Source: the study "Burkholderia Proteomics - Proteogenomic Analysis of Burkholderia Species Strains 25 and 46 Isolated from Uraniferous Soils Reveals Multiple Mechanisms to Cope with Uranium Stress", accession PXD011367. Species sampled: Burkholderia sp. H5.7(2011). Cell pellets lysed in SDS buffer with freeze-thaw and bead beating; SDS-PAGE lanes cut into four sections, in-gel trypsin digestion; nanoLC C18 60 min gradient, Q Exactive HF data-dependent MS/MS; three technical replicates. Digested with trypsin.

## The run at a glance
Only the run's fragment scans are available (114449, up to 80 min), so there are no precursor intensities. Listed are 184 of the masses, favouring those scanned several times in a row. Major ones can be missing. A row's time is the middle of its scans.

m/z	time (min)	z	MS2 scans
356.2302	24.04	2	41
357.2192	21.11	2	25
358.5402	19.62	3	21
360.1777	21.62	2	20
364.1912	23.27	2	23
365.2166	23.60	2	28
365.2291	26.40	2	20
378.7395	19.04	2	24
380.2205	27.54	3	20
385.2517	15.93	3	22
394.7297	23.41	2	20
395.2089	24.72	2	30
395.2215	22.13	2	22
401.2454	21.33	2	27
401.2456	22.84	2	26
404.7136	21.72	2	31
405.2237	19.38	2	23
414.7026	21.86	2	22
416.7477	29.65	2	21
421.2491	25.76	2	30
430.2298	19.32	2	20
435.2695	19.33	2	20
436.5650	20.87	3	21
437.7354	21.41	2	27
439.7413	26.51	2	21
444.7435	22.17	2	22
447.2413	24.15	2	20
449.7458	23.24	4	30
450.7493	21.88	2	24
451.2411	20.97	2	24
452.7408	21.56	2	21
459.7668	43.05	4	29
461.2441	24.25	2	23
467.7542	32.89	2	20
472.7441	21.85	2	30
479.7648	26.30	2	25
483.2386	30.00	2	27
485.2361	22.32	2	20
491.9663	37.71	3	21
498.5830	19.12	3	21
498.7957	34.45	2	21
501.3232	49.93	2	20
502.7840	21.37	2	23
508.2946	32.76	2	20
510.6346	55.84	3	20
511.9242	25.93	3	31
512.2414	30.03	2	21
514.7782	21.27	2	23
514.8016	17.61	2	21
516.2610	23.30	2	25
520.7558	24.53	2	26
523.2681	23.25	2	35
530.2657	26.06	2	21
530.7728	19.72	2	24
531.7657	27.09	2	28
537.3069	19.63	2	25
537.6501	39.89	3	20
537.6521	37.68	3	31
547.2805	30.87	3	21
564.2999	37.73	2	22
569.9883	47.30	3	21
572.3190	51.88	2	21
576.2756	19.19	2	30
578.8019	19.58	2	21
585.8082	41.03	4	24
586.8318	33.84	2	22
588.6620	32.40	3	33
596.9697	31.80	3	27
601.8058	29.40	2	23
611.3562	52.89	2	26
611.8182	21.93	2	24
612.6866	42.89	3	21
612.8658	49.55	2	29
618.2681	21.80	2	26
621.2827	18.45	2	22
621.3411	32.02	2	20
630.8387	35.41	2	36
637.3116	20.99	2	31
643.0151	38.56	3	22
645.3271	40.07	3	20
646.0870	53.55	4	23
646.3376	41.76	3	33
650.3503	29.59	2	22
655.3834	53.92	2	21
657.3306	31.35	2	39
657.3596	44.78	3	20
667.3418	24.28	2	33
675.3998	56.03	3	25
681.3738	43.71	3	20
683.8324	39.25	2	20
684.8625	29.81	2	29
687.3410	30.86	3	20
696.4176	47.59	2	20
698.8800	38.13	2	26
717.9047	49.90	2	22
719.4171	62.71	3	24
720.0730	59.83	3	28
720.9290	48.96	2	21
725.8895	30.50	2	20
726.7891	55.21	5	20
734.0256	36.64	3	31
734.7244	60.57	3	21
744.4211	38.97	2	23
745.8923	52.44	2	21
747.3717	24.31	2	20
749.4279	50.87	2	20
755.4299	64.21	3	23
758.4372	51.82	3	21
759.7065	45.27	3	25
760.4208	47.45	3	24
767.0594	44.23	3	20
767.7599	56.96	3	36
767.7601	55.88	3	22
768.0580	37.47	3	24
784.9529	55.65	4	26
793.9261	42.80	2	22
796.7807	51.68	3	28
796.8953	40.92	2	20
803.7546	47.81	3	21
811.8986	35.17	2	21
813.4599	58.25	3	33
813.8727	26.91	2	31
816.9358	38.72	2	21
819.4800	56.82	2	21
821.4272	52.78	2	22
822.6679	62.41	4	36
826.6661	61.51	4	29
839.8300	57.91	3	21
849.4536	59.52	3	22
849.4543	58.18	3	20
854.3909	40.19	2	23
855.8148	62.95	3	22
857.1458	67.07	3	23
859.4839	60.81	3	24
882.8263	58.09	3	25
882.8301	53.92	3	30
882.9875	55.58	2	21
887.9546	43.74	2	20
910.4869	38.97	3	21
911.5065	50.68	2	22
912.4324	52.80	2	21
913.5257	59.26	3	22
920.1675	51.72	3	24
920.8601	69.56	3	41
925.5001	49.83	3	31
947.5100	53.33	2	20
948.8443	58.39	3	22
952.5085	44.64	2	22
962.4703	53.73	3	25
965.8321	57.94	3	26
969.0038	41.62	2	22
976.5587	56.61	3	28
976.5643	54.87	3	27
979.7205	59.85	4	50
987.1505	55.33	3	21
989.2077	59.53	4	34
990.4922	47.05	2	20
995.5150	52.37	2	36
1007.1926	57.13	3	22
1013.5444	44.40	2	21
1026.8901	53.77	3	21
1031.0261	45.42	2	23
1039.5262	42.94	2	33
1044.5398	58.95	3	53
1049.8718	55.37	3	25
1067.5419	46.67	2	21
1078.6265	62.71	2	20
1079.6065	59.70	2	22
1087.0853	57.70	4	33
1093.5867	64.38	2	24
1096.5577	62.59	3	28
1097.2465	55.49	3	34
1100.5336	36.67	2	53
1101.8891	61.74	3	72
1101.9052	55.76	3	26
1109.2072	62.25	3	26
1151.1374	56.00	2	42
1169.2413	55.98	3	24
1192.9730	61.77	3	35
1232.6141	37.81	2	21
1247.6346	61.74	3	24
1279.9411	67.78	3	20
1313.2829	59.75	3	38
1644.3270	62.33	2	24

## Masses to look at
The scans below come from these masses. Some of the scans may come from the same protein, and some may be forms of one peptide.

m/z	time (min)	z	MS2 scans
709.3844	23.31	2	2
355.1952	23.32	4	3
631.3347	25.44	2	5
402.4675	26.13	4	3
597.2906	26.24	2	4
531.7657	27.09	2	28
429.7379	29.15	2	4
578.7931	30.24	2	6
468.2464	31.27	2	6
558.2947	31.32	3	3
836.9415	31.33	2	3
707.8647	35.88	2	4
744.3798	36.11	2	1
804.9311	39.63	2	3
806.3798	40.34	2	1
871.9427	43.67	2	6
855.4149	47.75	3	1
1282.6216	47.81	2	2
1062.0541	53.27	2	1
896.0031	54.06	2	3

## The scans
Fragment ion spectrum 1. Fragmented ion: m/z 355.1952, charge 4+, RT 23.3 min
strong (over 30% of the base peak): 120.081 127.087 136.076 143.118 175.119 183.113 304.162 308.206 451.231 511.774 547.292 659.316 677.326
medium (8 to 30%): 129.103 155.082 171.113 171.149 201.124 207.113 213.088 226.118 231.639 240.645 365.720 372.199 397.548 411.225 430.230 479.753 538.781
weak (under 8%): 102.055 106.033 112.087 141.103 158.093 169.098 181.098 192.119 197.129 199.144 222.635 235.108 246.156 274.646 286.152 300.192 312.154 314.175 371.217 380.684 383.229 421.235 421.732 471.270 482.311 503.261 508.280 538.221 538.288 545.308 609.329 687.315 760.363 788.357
Best candidate: GIGPAYEDKVGRR
Certainty: confident
Protein: Adenylosuccinate synthetase (purA, A0A102NDM5, Burkholderia ubonensis)
Peak annotations:
175.119	y1
308.206	y5++
365.720	y6++
511.774	y8++
547.292	y9++
397.548	y10+++
171.113	b2
158.093	y1-NH3
371.217	y3-NH3
421.235	y7-H2O++
421.732	y7-NH3++
503.261	y8-NH3++
538.288	y9-H2O++
538.781	y9-NH3++
143.118	a2
226.118	internal-GPA
102.055	E immonium
112.087	R-NH3 immonium
136.076	Y immonium

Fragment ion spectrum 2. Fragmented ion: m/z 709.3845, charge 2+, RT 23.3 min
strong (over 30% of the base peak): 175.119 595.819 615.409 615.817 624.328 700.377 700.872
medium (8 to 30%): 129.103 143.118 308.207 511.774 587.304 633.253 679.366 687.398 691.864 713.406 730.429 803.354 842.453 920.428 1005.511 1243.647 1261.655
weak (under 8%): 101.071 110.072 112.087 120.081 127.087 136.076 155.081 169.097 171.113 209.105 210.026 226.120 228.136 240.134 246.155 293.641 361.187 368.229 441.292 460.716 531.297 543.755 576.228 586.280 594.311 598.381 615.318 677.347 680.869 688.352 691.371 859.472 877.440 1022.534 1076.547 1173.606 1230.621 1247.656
Same neutral mass as scan 1, in a different charge state and at about the same time. Shared peaks include that scan's b2, y1 and y8++.
Best candidate: GIGPAYEDKVGRR
Certainty: confident
Protein: Adenylosuccinate synthetase (purA, A0A102NDM5, Burkholderia ubonensis)
Peak annotations:
175.119	y1
615.409	y5
730.429	y6
859.472	y7
1022.534	y8
511.774	y8++
595.819	y10++
1247.656	y11
624.328	y11++
680.869	y12++
171.113	b2
228.136	b3
803.354	b8
1243.647	b12
598.381	y5-NH3
713.406	y6-NH3
842.453	y7-NH3
1005.511	y8-NH3
1076.547	y9-NH3
1173.606	y10-NH3
587.304	y10-NH3++
1230.621	y11-NH3
615.318	y11-H2O++
615.817	y11-NH3++
143.118	a2
700.377	precursor-H2O++
700.872	precursor-NH3++
127.087	internal-GP-CO
155.081	internal-GP
169.097	internal-PA
226.120	internal-GPA
441.292	internal-KVGR
576.228	internal-PAYED
112.087	R-NH3 immonium
136.076	Y immonium

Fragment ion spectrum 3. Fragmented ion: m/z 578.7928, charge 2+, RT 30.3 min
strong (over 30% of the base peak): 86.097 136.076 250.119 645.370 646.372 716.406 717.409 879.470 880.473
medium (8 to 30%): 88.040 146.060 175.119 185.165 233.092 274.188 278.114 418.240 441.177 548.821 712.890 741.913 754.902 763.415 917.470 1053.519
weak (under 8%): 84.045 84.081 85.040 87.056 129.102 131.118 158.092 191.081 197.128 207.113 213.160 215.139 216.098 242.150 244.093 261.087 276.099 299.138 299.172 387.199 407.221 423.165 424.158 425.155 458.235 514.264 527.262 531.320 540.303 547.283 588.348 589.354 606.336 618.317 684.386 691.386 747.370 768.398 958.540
Best candidate: NYYAGGIGSVR
Certainty: confident
Protein: Outer membrane protein assembly factor BamA (bamA, A0A102YC46, Burkholderia ubonensis)
Peak annotations:
175.119	y1
274.188	y2
418.240	y4
588.348	y6
645.370	y7
716.406	y8
879.470	y9
278.114	b2
441.177	b3
158.092	y1-NH3
261.087	b2-NH3
423.165	b3-H2O
87.056	a1
250.119	a2
299.172	internal-AGGI
86.097	L/I immonium
136.076	Y immonium

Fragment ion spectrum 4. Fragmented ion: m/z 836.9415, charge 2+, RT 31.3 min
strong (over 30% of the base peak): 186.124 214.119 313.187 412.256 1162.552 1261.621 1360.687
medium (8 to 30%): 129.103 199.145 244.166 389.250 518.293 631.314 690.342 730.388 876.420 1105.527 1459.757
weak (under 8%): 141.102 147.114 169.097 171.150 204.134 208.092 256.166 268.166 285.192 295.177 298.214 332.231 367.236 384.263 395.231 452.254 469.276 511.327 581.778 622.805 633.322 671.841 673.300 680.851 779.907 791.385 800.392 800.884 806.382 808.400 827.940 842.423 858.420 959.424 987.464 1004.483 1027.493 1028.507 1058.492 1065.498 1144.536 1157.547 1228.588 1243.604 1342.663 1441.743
Best candidate: NVVVVGTQWGDEGKGK
Certainty: confident
Protein: Adenylosuccinate synthetase (purA, A0A102NDM5, Burkholderia ubonensis)
Peak annotations:
147.114	y1
204.134	y2
332.231	y3
389.250	y4
518.293	y5
633.322	y6
690.342	y7
876.420	y8
1004.483	y9
1105.527	y10
1162.552	y11
581.778	y11++
1261.621	y12
631.314	y12++
1360.687	y13
680.851	y13++
1459.757	y14
730.388	y14++
214.119	b2
313.187	b3
412.256	b4
511.327	b5
129.103	y1-H2O
858.420	y8-H2O
987.464	y9-NH3
1144.536	y11-H2O
1243.604	y12-H2O
622.805	y12-NH3++
671.841	y13-H2O++
1441.743	y14-H2O
295.177	b3-H2O
395.231	b4-NH3
186.124	a2
285.192	a3
384.263	a4
827.940	precursor-H2O++
171.150	internal-VV-CO
199.145	internal-VV
256.166	internal-VVG
298.214	internal-VVV

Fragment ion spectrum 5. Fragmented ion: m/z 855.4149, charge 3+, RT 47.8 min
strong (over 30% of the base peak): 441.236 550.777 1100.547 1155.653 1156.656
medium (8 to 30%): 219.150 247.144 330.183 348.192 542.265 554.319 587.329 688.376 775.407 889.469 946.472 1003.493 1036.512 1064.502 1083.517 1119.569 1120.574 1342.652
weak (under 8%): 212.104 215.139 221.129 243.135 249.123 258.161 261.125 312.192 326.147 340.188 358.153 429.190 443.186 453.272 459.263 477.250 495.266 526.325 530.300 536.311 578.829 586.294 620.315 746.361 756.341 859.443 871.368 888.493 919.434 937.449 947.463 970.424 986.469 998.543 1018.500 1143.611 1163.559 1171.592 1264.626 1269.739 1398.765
Best candidate: VFTFVDGGNVWGNAPGGNSTGANGLR
Certainty: confident
Protein: Outer membrane protein assembly factor BamA (bamA, A0A102YC46, Burkholderia ubonensis)
Peak annotations:
459.263	y4
530.300	y5
587.329	y6
688.376	y7
775.407	y8
946.472	y10
1003.493	y11
1100.547	y12
550.777	y12++
1171.592	y13
586.294	y13++
1342.652	y15
247.144	b2
348.192	b3
495.266	b4
937.449	b9
1036.512	b10
986.469	y11-NH3
1083.517	y12-NH3
542.265	y12-NH3++
330.183	b3-H2O
477.250	b4-H2O
919.434	b9-H2O
1018.500	b10-H2O
219.150	a2
212.104	internal-PGG
221.129	internal-FT-CO
249.123	internal-FT
326.147	internal-PGGN
358.153	internal-WGN
429.190	internal-WGNA

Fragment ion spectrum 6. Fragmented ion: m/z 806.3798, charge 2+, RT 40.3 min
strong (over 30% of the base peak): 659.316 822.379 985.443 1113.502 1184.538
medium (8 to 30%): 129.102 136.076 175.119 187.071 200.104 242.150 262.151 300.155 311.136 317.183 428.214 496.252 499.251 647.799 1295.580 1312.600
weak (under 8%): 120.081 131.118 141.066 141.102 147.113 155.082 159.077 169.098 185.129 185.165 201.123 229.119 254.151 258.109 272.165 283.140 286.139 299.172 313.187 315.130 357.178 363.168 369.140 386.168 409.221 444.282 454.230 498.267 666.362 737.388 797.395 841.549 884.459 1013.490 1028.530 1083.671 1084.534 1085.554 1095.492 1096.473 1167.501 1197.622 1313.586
Best candidate: ADLQAQYYYSFSR
Certainty: confident
Protein: Outer membrane protein assembly factor BamA (bamA, A0A102YC46, Burkholderia ubonensis)
Peak annotations:
175.119	y1
262.151	y2
409.221	y3
496.252	y4
659.316	y5
822.379	y6
985.443	y7
1113.502	y8
1184.538	y9
1312.600	y10
187.071	b2
300.155	b3
428.214	b4
499.251	b5
1095.492	y8-H2O
1096.473	y8-NH3
1295.580	y10-NH3
647.799	y10-H2O++
159.077	a2
200.104	internal-QA
201.123	internal-DL-CO
229.119	internal-DL
242.150	internal-LQ
313.187	internal-LQA
357.178	internal-DLQ
363.168	internal-AQY
120.081	F immonium
136.076	Y immonium

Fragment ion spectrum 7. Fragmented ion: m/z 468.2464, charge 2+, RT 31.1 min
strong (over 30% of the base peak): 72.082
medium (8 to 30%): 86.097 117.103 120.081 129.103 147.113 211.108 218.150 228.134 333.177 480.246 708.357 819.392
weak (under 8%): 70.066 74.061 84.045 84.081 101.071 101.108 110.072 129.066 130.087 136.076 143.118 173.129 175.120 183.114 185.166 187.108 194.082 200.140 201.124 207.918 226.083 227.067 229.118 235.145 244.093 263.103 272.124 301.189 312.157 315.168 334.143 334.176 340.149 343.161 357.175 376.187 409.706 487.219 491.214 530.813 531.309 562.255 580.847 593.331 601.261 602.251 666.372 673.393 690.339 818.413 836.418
Best candidate: VQDLFDAK
Certainty: confident
Protein: Adenylosuccinate synthetase (purA, A0A102NDM5, Burkholderia ubonensis)
Peak annotations:
147.113	y1
218.150	y2
333.177	y3
480.246	y4
593.331	y5
708.357	y6
836.418	y7
228.134	b2
343.161	b3
129.103	y1-H2O
130.087	y1-NH3
201.124	y2-NH3
818.413	y7-H2O
819.392	y7-NH3
409.706	y7-H2O++
211.108	b2-NH3
200.140	a2
315.168	a3
229.118	internal-DL
244.093	internal-QD
263.103	internal-FD
334.143	internal-FDA
357.175	internal-QDL
376.187	internal-DLF
491.214	internal-DLFD
72.082	V immonium
84.045	Q-NH3 immonium
84.081	K-NH3 immonium
86.097	L/I immonium
101.071	Q immonium
101.108	K immonium
120.081	F immonium

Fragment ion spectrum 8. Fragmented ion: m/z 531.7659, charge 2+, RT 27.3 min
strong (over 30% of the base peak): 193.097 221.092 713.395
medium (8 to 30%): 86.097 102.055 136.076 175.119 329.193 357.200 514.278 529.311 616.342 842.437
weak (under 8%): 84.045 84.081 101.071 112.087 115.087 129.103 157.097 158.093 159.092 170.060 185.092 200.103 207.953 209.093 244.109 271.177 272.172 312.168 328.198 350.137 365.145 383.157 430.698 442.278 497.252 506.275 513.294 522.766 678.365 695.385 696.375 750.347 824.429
Best candidate: GYEPSSLGPR
Certainty: confident
Protein: Outer membrane protein assembly factor BamA (bamA, A0A102YC46, Burkholderia ubonensis)
Peak annotations:
175.119	y1
272.172	y2
329.193	y3
442.278	y4
529.311	y5
616.342	y6
713.395	y7
357.200	y7++
842.437	y8
221.092	b2
350.137	b3
158.093	y1-NH3
312.168	y3-NH3
695.385	y7-H2O
696.375	y7-NH3
824.429	y8-H2O
193.097	a2
157.097	internal-PS-CO
185.092	internal-PS
84.045	E-H2O immonium
86.097	L/I immonium
102.055	E immonium
112.087	R-NH3 immonium
136.076	Y immonium

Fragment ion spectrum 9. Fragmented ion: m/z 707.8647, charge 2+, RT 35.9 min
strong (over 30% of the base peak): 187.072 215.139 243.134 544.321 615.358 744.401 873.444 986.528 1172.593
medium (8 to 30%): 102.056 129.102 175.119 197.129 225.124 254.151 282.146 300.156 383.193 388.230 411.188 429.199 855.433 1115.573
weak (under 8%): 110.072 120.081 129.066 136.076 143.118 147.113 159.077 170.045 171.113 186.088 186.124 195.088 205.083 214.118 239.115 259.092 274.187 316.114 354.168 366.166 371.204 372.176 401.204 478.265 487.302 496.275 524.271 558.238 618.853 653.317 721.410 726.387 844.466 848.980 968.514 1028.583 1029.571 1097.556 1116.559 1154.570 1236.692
Best candidate: EIGELEEAGVNVR
Certainty: confident
Protein: a variant or close relative of Adenylosuccinate synthetase (purA, A0A102NDM5, Burkholderia ubonensis)
Peak annotations:
175.119	y1
274.187	y2
388.230	y3
487.302	y4
544.321	y5
615.358	y6
744.401	y7
873.444	y8
986.528	y9
1115.573	y10
1172.593	y11
243.134	b2
300.156	b3
429.199	b4
371.204	y3-NH3
726.387	y7-H2O
855.433	y8-H2O
968.514	y9-H2O
1097.556	y10-H2O
225.124	b2-H2O
282.146	b3-H2O
411.188	b4-H2O
524.271	b5-H2O
653.317	b6-H2O
102.056	a1
215.139	a2
401.204	a4
129.066	internal-AG
143.118	internal-IG-CO
159.077	internal-GE-CO
171.113	internal-IG
186.124	internal-VN-CO
187.072	internal-GE
214.118	internal-VN
259.092	internal-EE
354.168	internal-ELE-H2O
372.176	internal-ELE

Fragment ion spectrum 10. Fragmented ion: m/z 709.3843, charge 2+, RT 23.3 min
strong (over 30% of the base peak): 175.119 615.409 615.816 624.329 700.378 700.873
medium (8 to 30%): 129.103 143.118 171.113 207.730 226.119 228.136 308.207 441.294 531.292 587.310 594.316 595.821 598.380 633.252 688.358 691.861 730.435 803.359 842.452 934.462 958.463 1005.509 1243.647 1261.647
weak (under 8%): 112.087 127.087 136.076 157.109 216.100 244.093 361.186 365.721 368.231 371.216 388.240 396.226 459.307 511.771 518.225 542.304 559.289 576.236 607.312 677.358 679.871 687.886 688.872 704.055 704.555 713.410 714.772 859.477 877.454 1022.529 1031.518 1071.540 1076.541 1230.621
Same precursor as scan 2 and at about the same time. Recurring here: scan 2's b12, y1, y5, y6, y7, y8++, y10++ and y11++.
Best candidate: GIGPAYEDKVGRR
Certainty: confident
Protein: Adenylosuccinate synthetase (purA, A0A102NDM5, Burkholderia ubonensis)
Peak annotations:
175.119	y1
388.240	y3
615.409	y5
730.435	y6
365.721	y6++
859.477	y7
511.771	y8++
595.821	y10++
624.329	y11++
171.113	b2
228.136	b3
396.226	b5
559.289	b6
803.359	b8
1243.647	b12
157.109	y1-H2O
371.216	y3-NH3
598.380	y5-NH3
713.410	y6-NH3
842.452	y7-NH3
1005.509	y8-NH3
587.310	y10-NH3++
1230.621	y11-NH3
615.816	y11-NH3++
143.118	a2
368.231	a5
531.292	a6
700.378	precursor-H2O++
700.873	precursor-NH3++
226.119	internal-GPA
441.294	internal-KVGR
576.236	internal-PAYED
112.087	R-NH3 immonium
136.076	Y immonium

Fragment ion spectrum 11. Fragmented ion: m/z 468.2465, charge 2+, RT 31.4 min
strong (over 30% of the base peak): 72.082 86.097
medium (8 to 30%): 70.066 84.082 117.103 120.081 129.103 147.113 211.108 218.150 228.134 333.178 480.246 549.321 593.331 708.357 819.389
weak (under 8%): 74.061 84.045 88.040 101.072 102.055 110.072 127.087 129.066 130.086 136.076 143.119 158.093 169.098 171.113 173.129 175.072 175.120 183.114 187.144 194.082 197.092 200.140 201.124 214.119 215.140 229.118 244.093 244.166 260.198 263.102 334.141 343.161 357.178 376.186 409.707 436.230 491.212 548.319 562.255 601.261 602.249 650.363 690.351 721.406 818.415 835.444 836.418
Same precursor as scan 7 and at about the same time. The peaks in common include that scan's b3, y1, y2, y3, y4, y5, y6 and y7.
Best candidate: VQDLFDAK
Certainty: confident
Protein: Adenylosuccinate synthetase (purA, A0A102NDM5, Burkholderia ubonensis)
Peak annotations:
147.113	y1
218.150	y2
333.178	y3
480.246	y4
593.331	y5
708.357	y6
836.418	y7
228.134	b2
343.161	b3
129.103	y1-H2O
130.086	y1-NH3
201.124	y2-NH3
690.351	y6-H2O
819.389	y7-NH3
409.707	y7-H2O++
211.108	b2-NH3
200.140	a2
229.118	internal-DL
244.093	internal-QD
263.102	internal-FD
334.141	internal-FDA
357.178	internal-QDL
376.186	internal-DLF
491.212	internal-DLFD
72.082	V immonium
84.045	Q-NH3 immonium
84.082	K-NH3 immonium
86.097	L/I immonium
88.040	D immonium
101.072	Q immonium
120.081	F immonium

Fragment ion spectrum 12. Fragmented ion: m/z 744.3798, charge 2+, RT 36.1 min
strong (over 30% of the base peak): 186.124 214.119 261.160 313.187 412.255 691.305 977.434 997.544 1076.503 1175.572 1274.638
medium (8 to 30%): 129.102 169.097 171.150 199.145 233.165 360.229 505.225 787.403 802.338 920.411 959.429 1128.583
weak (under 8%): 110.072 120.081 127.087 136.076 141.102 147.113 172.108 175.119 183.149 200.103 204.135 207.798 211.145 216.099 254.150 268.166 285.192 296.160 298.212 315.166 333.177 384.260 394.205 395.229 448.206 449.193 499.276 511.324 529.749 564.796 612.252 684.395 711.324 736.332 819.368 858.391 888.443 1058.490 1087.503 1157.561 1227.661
Relative to scan 4, this peptide measures about 185.12 Da lighter. Recurring here: that scan's b2, b3, b4, b5, y1 and y2. Shifted by that mass: that scan's y5 to 333.177 (y3 here), y6 to 448.206 (y4 here), y7 to 505.225 (y5 here), y8 to 691.305 (y6 here), y9 to 819.368 (y7 here).
Best candidate: NVVVVGTQWGDEGK
Certainty: confident
Protein: Adenylosuccinate synthetase (purA, A0A102NDM5, Burkholderia ubonensis)
Peak annotations:
147.113	y1
204.135	y2
333.177	y3
448.206	y4
505.225	y5
691.305	y6
819.368	y7
920.411	y8
977.434	y9
1076.503	y10
1175.572	y11
1274.638	y12
214.119	b2
313.187	b3
412.255	b4
511.324	b5
129.102	y1-H2O
315.166	y3-H2O
802.338	y7-NH3
959.429	y9-H2O
1058.490	y10-H2O
529.749	y10-H2O++
1157.561	y11-H2O
296.160	b3-NH3
395.229	b4-NH3
186.124	a2
285.192	a3
384.260	a4
171.150	internal-VV-CO
199.145	internal-VV
298.212	internal-VVV

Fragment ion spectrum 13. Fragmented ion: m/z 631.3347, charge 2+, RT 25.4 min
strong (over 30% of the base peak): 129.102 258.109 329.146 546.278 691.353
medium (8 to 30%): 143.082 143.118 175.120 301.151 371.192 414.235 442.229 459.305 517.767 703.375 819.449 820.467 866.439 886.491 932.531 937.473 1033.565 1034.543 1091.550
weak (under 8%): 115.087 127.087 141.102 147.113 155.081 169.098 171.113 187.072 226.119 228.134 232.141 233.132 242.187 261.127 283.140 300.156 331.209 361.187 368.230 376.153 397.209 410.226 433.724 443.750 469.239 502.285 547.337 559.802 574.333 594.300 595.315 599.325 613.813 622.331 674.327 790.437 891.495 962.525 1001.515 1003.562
Against scan 1, the neutral mass is about 156.10 Da lighter. The peaks in common include scan 1's b2 and y1. Moved by the same mass, divided by the ion's charge: that scan's y8++ to 433.724 (y7++ here), y9++ to 469.239 (y8++ here).
Best candidate: GIGPAYEDKVGR
Certainty: confident
Protein: Adenylosuccinate synthetase (purA, A0A102NDM5, Burkholderia ubonensis)
Peak annotations:
175.120	y1
232.141	y2
331.209	y3
459.305	y4
574.333	y5
703.375	y6
866.439	y7
433.724	y7++
937.473	y8
469.239	y8++
517.767	y9++
1091.550	y10
546.278	y10++
171.113	b2
228.134	b3
143.118	a2
622.331	precursor-H2O++
226.119	internal-GPA
Further peaks fit a co-eluting peptide: AADALKPANSFR, charge 2, m/z 630.84; its peaks: b2 143.082, b3 258.109, b4 329.146, b5 442.229, y5 594.300, y6 691.353, y7 819.449, y8 932.531

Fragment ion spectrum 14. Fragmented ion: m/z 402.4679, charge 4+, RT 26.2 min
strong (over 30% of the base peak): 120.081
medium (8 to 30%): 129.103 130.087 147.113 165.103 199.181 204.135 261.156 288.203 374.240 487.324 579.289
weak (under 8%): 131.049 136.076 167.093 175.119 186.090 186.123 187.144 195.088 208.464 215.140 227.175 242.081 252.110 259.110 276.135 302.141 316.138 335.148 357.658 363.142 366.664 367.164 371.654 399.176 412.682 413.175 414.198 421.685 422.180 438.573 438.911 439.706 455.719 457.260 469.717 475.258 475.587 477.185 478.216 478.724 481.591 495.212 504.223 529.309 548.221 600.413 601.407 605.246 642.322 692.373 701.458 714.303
Best candidate: FQGGHNAGHTLIIGGK
Certainty: confident
Protein: Adenylosuccinate synthetase (purA, A0A102NDM5, Burkholderia ubonensis)
Peak annotations:
147.113	y1
204.135	y2
261.156	y3
374.240	y4
487.324	y5
600.413	y6
701.458	y7
276.135	b2
504.223	b10++
129.103	y1-H2O
130.087	y1-NH3
186.123	y2-H2O
259.110	b2-NH3
167.093	internal-GH-CO
187.144	internal-TL-CO
195.088	internal-GH
199.181	internal-LI-CO
215.140	internal-TL
227.175	internal-LI
252.110	internal-HN
120.081	F immonium

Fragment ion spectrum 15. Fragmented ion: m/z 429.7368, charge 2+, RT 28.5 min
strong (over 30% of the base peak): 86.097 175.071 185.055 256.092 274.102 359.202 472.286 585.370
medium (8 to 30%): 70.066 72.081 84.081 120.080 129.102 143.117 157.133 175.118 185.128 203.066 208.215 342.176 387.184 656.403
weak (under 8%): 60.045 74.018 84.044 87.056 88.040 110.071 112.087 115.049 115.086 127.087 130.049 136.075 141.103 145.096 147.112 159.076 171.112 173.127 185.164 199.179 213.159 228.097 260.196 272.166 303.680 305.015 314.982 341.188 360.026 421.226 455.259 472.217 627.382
Best candidate: DSALIPSR
Certainty: confident
Protein: Outer membrane protein assembly factor BamA (bamA, A0A102YC46, Burkholderia ubonensis)
Peak annotations:
175.118	y1
359.202	y3
472.286	y4
585.370	y5
656.403	y6
203.066	b2
274.102	b3
387.184	b4
341.188	y3-H2O
342.176	y3-NH3
455.259	y4-NH3
185.055	b2-H2O
256.092	b3-H2O
88.040	a1
175.071	a2
421.226	precursor-NH3++
157.133	internal-AL-CO
159.076	internal-SA
185.128	internal-AL
60.045	S immonium
70.066	P immonium
86.097	L/I immonium
112.087	R-NH3 immonium

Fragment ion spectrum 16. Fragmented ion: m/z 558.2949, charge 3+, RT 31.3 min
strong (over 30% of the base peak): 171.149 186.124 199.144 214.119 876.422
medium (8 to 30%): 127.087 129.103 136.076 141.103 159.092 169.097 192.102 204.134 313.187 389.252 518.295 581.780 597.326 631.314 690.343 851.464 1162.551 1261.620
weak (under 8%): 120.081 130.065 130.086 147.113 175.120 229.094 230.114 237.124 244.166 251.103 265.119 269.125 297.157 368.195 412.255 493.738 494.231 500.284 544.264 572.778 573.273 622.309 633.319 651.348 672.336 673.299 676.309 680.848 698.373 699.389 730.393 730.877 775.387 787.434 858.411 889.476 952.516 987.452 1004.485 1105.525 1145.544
The same neutral mass as scan 4, at another charge and at about the same time. The peaks in common include scan 4's y8, y9, y10, y11, y11++, y12, y12++ and y13++.
Best candidate: NVVVVGTQWGDEGKGK
Certainty: confident
Protein: Adenylosuccinate synthetase (purA, A0A102NDM5, Burkholderia ubonensis)
Peak annotations:
147.113	y1
204.134	y2
389.252	y4
518.295	y5
633.319	y6
690.343	y7
876.422	y8
1004.485	y9
1105.525	y10
1162.551	y11
581.780	y11++
1261.620	y12
631.314	y12++
680.848	y13++
214.119	b2
313.187	b3
412.255	b4
129.103	y1-H2O
130.086	y1-NH3
500.284	y5-H2O
672.336	y7-H2O
858.411	y8-H2O
987.452	y9-NH3
493.738	y9-H2O++
494.231	y9-NH3++
544.264	y10-H2O++
572.778	y11-H2O++
622.309	y12-H2O++
186.124	a2
171.149	internal-VV-CO
199.144	internal-VV
230.114	internal-TQ
159.092	W immonium

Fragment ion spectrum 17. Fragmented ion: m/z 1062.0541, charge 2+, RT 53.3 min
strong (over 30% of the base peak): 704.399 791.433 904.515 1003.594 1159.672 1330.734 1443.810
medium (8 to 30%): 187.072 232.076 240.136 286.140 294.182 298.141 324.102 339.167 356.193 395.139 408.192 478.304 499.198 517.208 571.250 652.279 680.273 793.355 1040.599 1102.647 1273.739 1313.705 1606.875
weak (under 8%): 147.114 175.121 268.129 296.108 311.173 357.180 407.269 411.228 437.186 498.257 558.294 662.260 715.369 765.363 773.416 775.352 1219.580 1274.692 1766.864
Best candidate: EGVAC[+57.0215]YIGNGVVLSPEALFK
Certainty: confident
Protein: Adenylosuccinate synthetase (purA, A0A102NDM5, Burkholderia ubonensis)
Peak annotations:
147.114	y1
294.182	y2
407.269	y3
478.304	y4
704.399	y6
791.433	y7
904.515	y8
1003.594	y9
1102.647	y10
1159.672	y11
1330.734	y13
1443.810	y14
1606.875	y15
187.072	b2
286.140	b3
357.180	b4
517.208	b5
680.273	b6
793.355	b7
1219.580	b12
773.416	y7-H2O
1313.705	y13-NH3
268.129	b3-H2O
339.167	b4-H2O
499.198	b5-H2O
662.260	b6-H2O
775.352	b7-H2O
652.279	a6
765.363	a7
232.076	internal-AC[+57.0215]
296.108	internal-C[+57.0215]Y-CO
298.141	internal-PEA
324.102	internal-C[+57.0215]Y
395.139	internal-AC[+57.0215]Y
411.228	internal-PEAL
437.186	internal-C[+57.0215]YI
558.294	internal-PEALF

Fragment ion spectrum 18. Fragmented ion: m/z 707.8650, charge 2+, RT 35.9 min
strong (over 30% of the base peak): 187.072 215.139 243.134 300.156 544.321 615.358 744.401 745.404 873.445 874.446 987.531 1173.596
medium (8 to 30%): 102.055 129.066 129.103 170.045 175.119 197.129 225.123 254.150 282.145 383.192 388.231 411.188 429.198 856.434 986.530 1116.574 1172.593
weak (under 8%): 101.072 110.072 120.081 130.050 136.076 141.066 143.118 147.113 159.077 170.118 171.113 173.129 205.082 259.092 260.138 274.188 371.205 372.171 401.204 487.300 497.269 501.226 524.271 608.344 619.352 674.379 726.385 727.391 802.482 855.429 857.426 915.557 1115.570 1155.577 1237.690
Same precursor as scan 9 and at about the same time. Recurring here: scan 9's y4, y5, y6, y7, y8, y9, y10 and y11.
Best candidate: EIGELEEAGVNVR
Certainty: confident
Protein: a variant or close relative of Adenylosuccinate synthetase (purA, A0A102NDM5, Burkholderia ubonensis)
Peak annotations:
175.119	y1
274.188	y2
388.231	y3
487.300	y4
544.321	y5
615.358	y6
744.401	y7
873.445	y8
986.530	y9
1115.570	y10
1172.593	y11
243.134	b2
300.156	b3
429.198	b4
371.205	y3-NH3
726.385	y7-H2O
855.429	y8-H2O
225.123	b2-H2O
282.145	b3-H2O
411.188	b4-H2O
524.271	b5-H2O
102.055	a1
215.139	a2
401.204	a4
101.072	internal-AG-CO
129.066	internal-AG
143.118	internal-IG-CO
159.077	internal-GE-CO
171.113	internal-IG
187.072	internal-GE
259.092	internal-EE

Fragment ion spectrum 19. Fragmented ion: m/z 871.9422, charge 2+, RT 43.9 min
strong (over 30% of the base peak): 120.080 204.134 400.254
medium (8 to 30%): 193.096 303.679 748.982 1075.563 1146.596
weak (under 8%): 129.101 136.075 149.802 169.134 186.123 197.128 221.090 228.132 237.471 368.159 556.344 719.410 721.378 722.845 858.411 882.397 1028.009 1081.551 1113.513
Best candidate: GYFTQANLEYGVPVGK
Certainty: confident
Protein: Outer membrane protein assembly factor BamA (bamA, A0A102YC46, Burkholderia ubonensis)
Peak annotations:
204.134	y2
400.254	y4
556.344	y6
719.410	y7
1075.563	y10
1146.596	y11
221.090	b2
368.159	b3
129.101	y1-H2O
186.123	y2-H2O
193.096	a2
169.134	internal-VP-CO
197.128	internal-VP
228.132	internal-NL
120.080	F immonium
136.075	Y immonium

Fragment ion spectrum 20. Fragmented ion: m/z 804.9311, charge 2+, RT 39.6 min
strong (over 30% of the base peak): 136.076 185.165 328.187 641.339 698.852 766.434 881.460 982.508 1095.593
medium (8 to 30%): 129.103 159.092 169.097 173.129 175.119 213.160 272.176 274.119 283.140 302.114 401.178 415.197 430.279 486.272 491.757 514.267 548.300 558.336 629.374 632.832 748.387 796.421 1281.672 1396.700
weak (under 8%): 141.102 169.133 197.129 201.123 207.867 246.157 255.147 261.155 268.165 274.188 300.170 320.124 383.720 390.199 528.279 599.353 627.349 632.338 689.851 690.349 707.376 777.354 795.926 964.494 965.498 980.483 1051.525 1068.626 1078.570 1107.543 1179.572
Best candidate: IVDWLTDHAQGVVR
Certainty: confident
Protein: Adenylosuccinate synthetase (purA, A0A102NDM5, Burkholderia ubonensis)
Peak annotations:
175.119	y1
274.188	y2
430.279	y4
558.336	y5
629.374	y6
766.434	y7
383.720	y7++
881.460	y8
982.508	y9
491.757	y9++
1095.593	y10
548.300	y10++
1281.672	y11
641.339	y11++
1396.700	y12
698.852	y12++
748.387	y13++
213.160	b2
328.187	b3
514.267	b4
627.349	b5
980.483	b8
1051.525	b9
1179.572	b10
964.494	y9-H2O
1078.570	y10-NH3
632.338	y11-H2O++
632.832	y11-NH3++
689.851	y12-H2O++
185.165	a2
486.272	a4
599.353	a5
795.926	precursor-H2O++
796.421	precursor-NH3++
272.176	internal-WL-CO
274.119	internal-DW-CO
300.170	internal-WL
302.114	internal-DW
415.197	internal-DWL
159.092	W immonium
690.349	y12-H2O++ iso1
965.498	y9-H2O iso1

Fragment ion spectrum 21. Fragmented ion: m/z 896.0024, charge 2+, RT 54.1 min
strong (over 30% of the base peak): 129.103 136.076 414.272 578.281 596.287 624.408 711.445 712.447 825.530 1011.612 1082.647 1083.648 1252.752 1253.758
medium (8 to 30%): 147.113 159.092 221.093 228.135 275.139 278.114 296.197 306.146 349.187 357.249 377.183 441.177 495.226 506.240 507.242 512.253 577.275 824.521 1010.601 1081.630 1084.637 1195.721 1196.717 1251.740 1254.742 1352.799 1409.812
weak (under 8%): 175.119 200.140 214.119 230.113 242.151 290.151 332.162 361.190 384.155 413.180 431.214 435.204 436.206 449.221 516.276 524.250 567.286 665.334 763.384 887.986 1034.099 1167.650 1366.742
Best candidate: YGYGVGLAWISPIGPLK
Certainty: confident
Protein: Outer membrane protein assembly factor BamA (bamA, A0A102YC46, Burkholderia ubonensis)
Peak annotations:
147.113	y1
357.249	y3
414.272	y4
624.408	y6
711.445	y7
824.521	y8
1010.601	y9
1081.630	y10
1251.740	y12
221.093	b2
384.155	b3
441.177	b4
129.103	y1-H2O
763.384	b8-H2O
413.180	a4
214.119	internal-GVG
242.151	internal-GLA
278.114	internal-GYG
377.183	internal-GYGV
136.076	Y immonium
159.092	W immonium

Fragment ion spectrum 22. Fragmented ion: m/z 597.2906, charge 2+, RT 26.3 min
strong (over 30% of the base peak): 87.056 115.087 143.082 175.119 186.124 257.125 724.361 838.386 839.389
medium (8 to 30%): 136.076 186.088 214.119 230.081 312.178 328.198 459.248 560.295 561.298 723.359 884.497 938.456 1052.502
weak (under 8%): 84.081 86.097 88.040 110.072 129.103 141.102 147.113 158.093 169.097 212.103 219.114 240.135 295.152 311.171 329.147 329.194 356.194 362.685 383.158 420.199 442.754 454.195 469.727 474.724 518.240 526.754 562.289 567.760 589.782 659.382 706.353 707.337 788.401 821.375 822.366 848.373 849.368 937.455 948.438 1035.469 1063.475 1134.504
Best candidate: no peptide assigned

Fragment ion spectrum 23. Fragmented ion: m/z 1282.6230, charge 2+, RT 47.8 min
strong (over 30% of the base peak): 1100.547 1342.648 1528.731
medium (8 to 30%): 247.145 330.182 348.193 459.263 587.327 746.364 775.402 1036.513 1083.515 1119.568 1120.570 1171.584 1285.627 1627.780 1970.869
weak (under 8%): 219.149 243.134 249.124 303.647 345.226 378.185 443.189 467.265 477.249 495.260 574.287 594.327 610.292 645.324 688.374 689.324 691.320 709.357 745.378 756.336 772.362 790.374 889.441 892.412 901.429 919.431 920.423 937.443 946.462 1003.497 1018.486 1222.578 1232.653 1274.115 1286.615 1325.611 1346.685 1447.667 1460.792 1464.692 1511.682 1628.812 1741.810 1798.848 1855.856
The same neutral mass as scan 5, in a different charge state and at about the same time. The peaks in common include scan 5's y6, y7, y8, y10, y11, y12, y13 and y15.
Best candidate: VFTFVDGGNVWGNAPGGNSTGANGLR
Certainty: confident
Protein: Outer membrane protein assembly factor BamA (bamA, A0A102YC46, Burkholderia ubonensis)
Peak annotations:
345.226	y3
459.263	y4
587.327	y6
688.374	y7
775.402	y8
889.441	y9
946.462	y10
1003.497	y11
1100.547	y12
1171.584	y13
1285.627	y14
1342.648	y15
1528.731	y16
1627.780	y17
1741.810	y18
1798.848	y19
1855.856	y20
247.145	b2
348.193	b3
495.260	b4
594.327	b5
709.357	b6
937.443	b9
1036.513	b10
1222.578	b11
1464.692	b14
1083.515	y12-NH3
1325.611	y15-NH3
1511.682	y16-NH3
330.182	b3-H2O
477.249	b4-H2O
919.431	b9-H2O
920.423	b9-NH3
1018.486	b10-H2O
1447.667	b14-NH3
219.149	a2
467.265	a4
1274.115	precursor-NH3++
249.124	internal-FT
Further peaks fit a co-eluting peptide: IELSSSQQTEINLPYITADASGPK, charge 2, m/z 1281.66; its peaks: b2 243.134, y6 574.287, y7 645.324, b7 745.378, y8 746.364, y11 1119.568, y12 1232.653

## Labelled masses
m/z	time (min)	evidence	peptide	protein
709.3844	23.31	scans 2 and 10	GIGPAYEDKVGRR	purA
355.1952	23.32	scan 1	GIGPAYEDKVGRR	purA
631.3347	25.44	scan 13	GIGPAYEDKVGR	purA
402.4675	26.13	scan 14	FQGGHNAGHTLIIGGK	purA
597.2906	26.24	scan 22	unlabelled	-
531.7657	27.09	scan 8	GYEPSSLGPR	bamA
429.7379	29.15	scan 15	DSALIPSR	bamA
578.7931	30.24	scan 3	NYYAGGIGSVR	bamA
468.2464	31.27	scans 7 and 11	VQDLFDAK	purA
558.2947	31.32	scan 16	NVVVVGTQWGDEGKGK	purA
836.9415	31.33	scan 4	NVVVVGTQWGDEGKGK	purA
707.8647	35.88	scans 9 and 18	EIGELEEAGVNVR	a variant or close relative of purA
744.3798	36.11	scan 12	NVVVVGTQWGDEGK	purA
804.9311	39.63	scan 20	IVDWLTDHAQGVVR	purA
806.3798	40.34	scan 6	ADLQAQYYYSFSR	bamA
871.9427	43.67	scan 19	GYFTQANLEYGVPVGK	bamA
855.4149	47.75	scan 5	VFTFVDGGNVWGNAPGGNSTGANGLR	bamA
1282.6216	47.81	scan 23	VFTFVDGGNVWGNAPGGNSTGANGLR	bamA
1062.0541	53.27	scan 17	EGVAC[+57.0215]YIGNGVVLSPEALFK	purA
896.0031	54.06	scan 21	YGYGVGLAWISPIGPLK	bamA

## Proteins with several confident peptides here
- Scans 1, 2, 4, 7, 9, 10, 11, 12, 13, 14, 16, 17, 18 and 20: 9 peptides of Adenylosuccinate synthetase (purA, A0A102NDM5, Burkholderia ubonensis) or of its close relatives.
- Scans 3, 5, 6, 8, 15, 19, 21 and 23: 7 peptides of Outer membrane protein assembly factor BamA (bamA, A0A102YC46, Burkholderia ubonensis). These scans cover residues 580-603, 609-621, 646-666 and 701-743 of its 769 residues.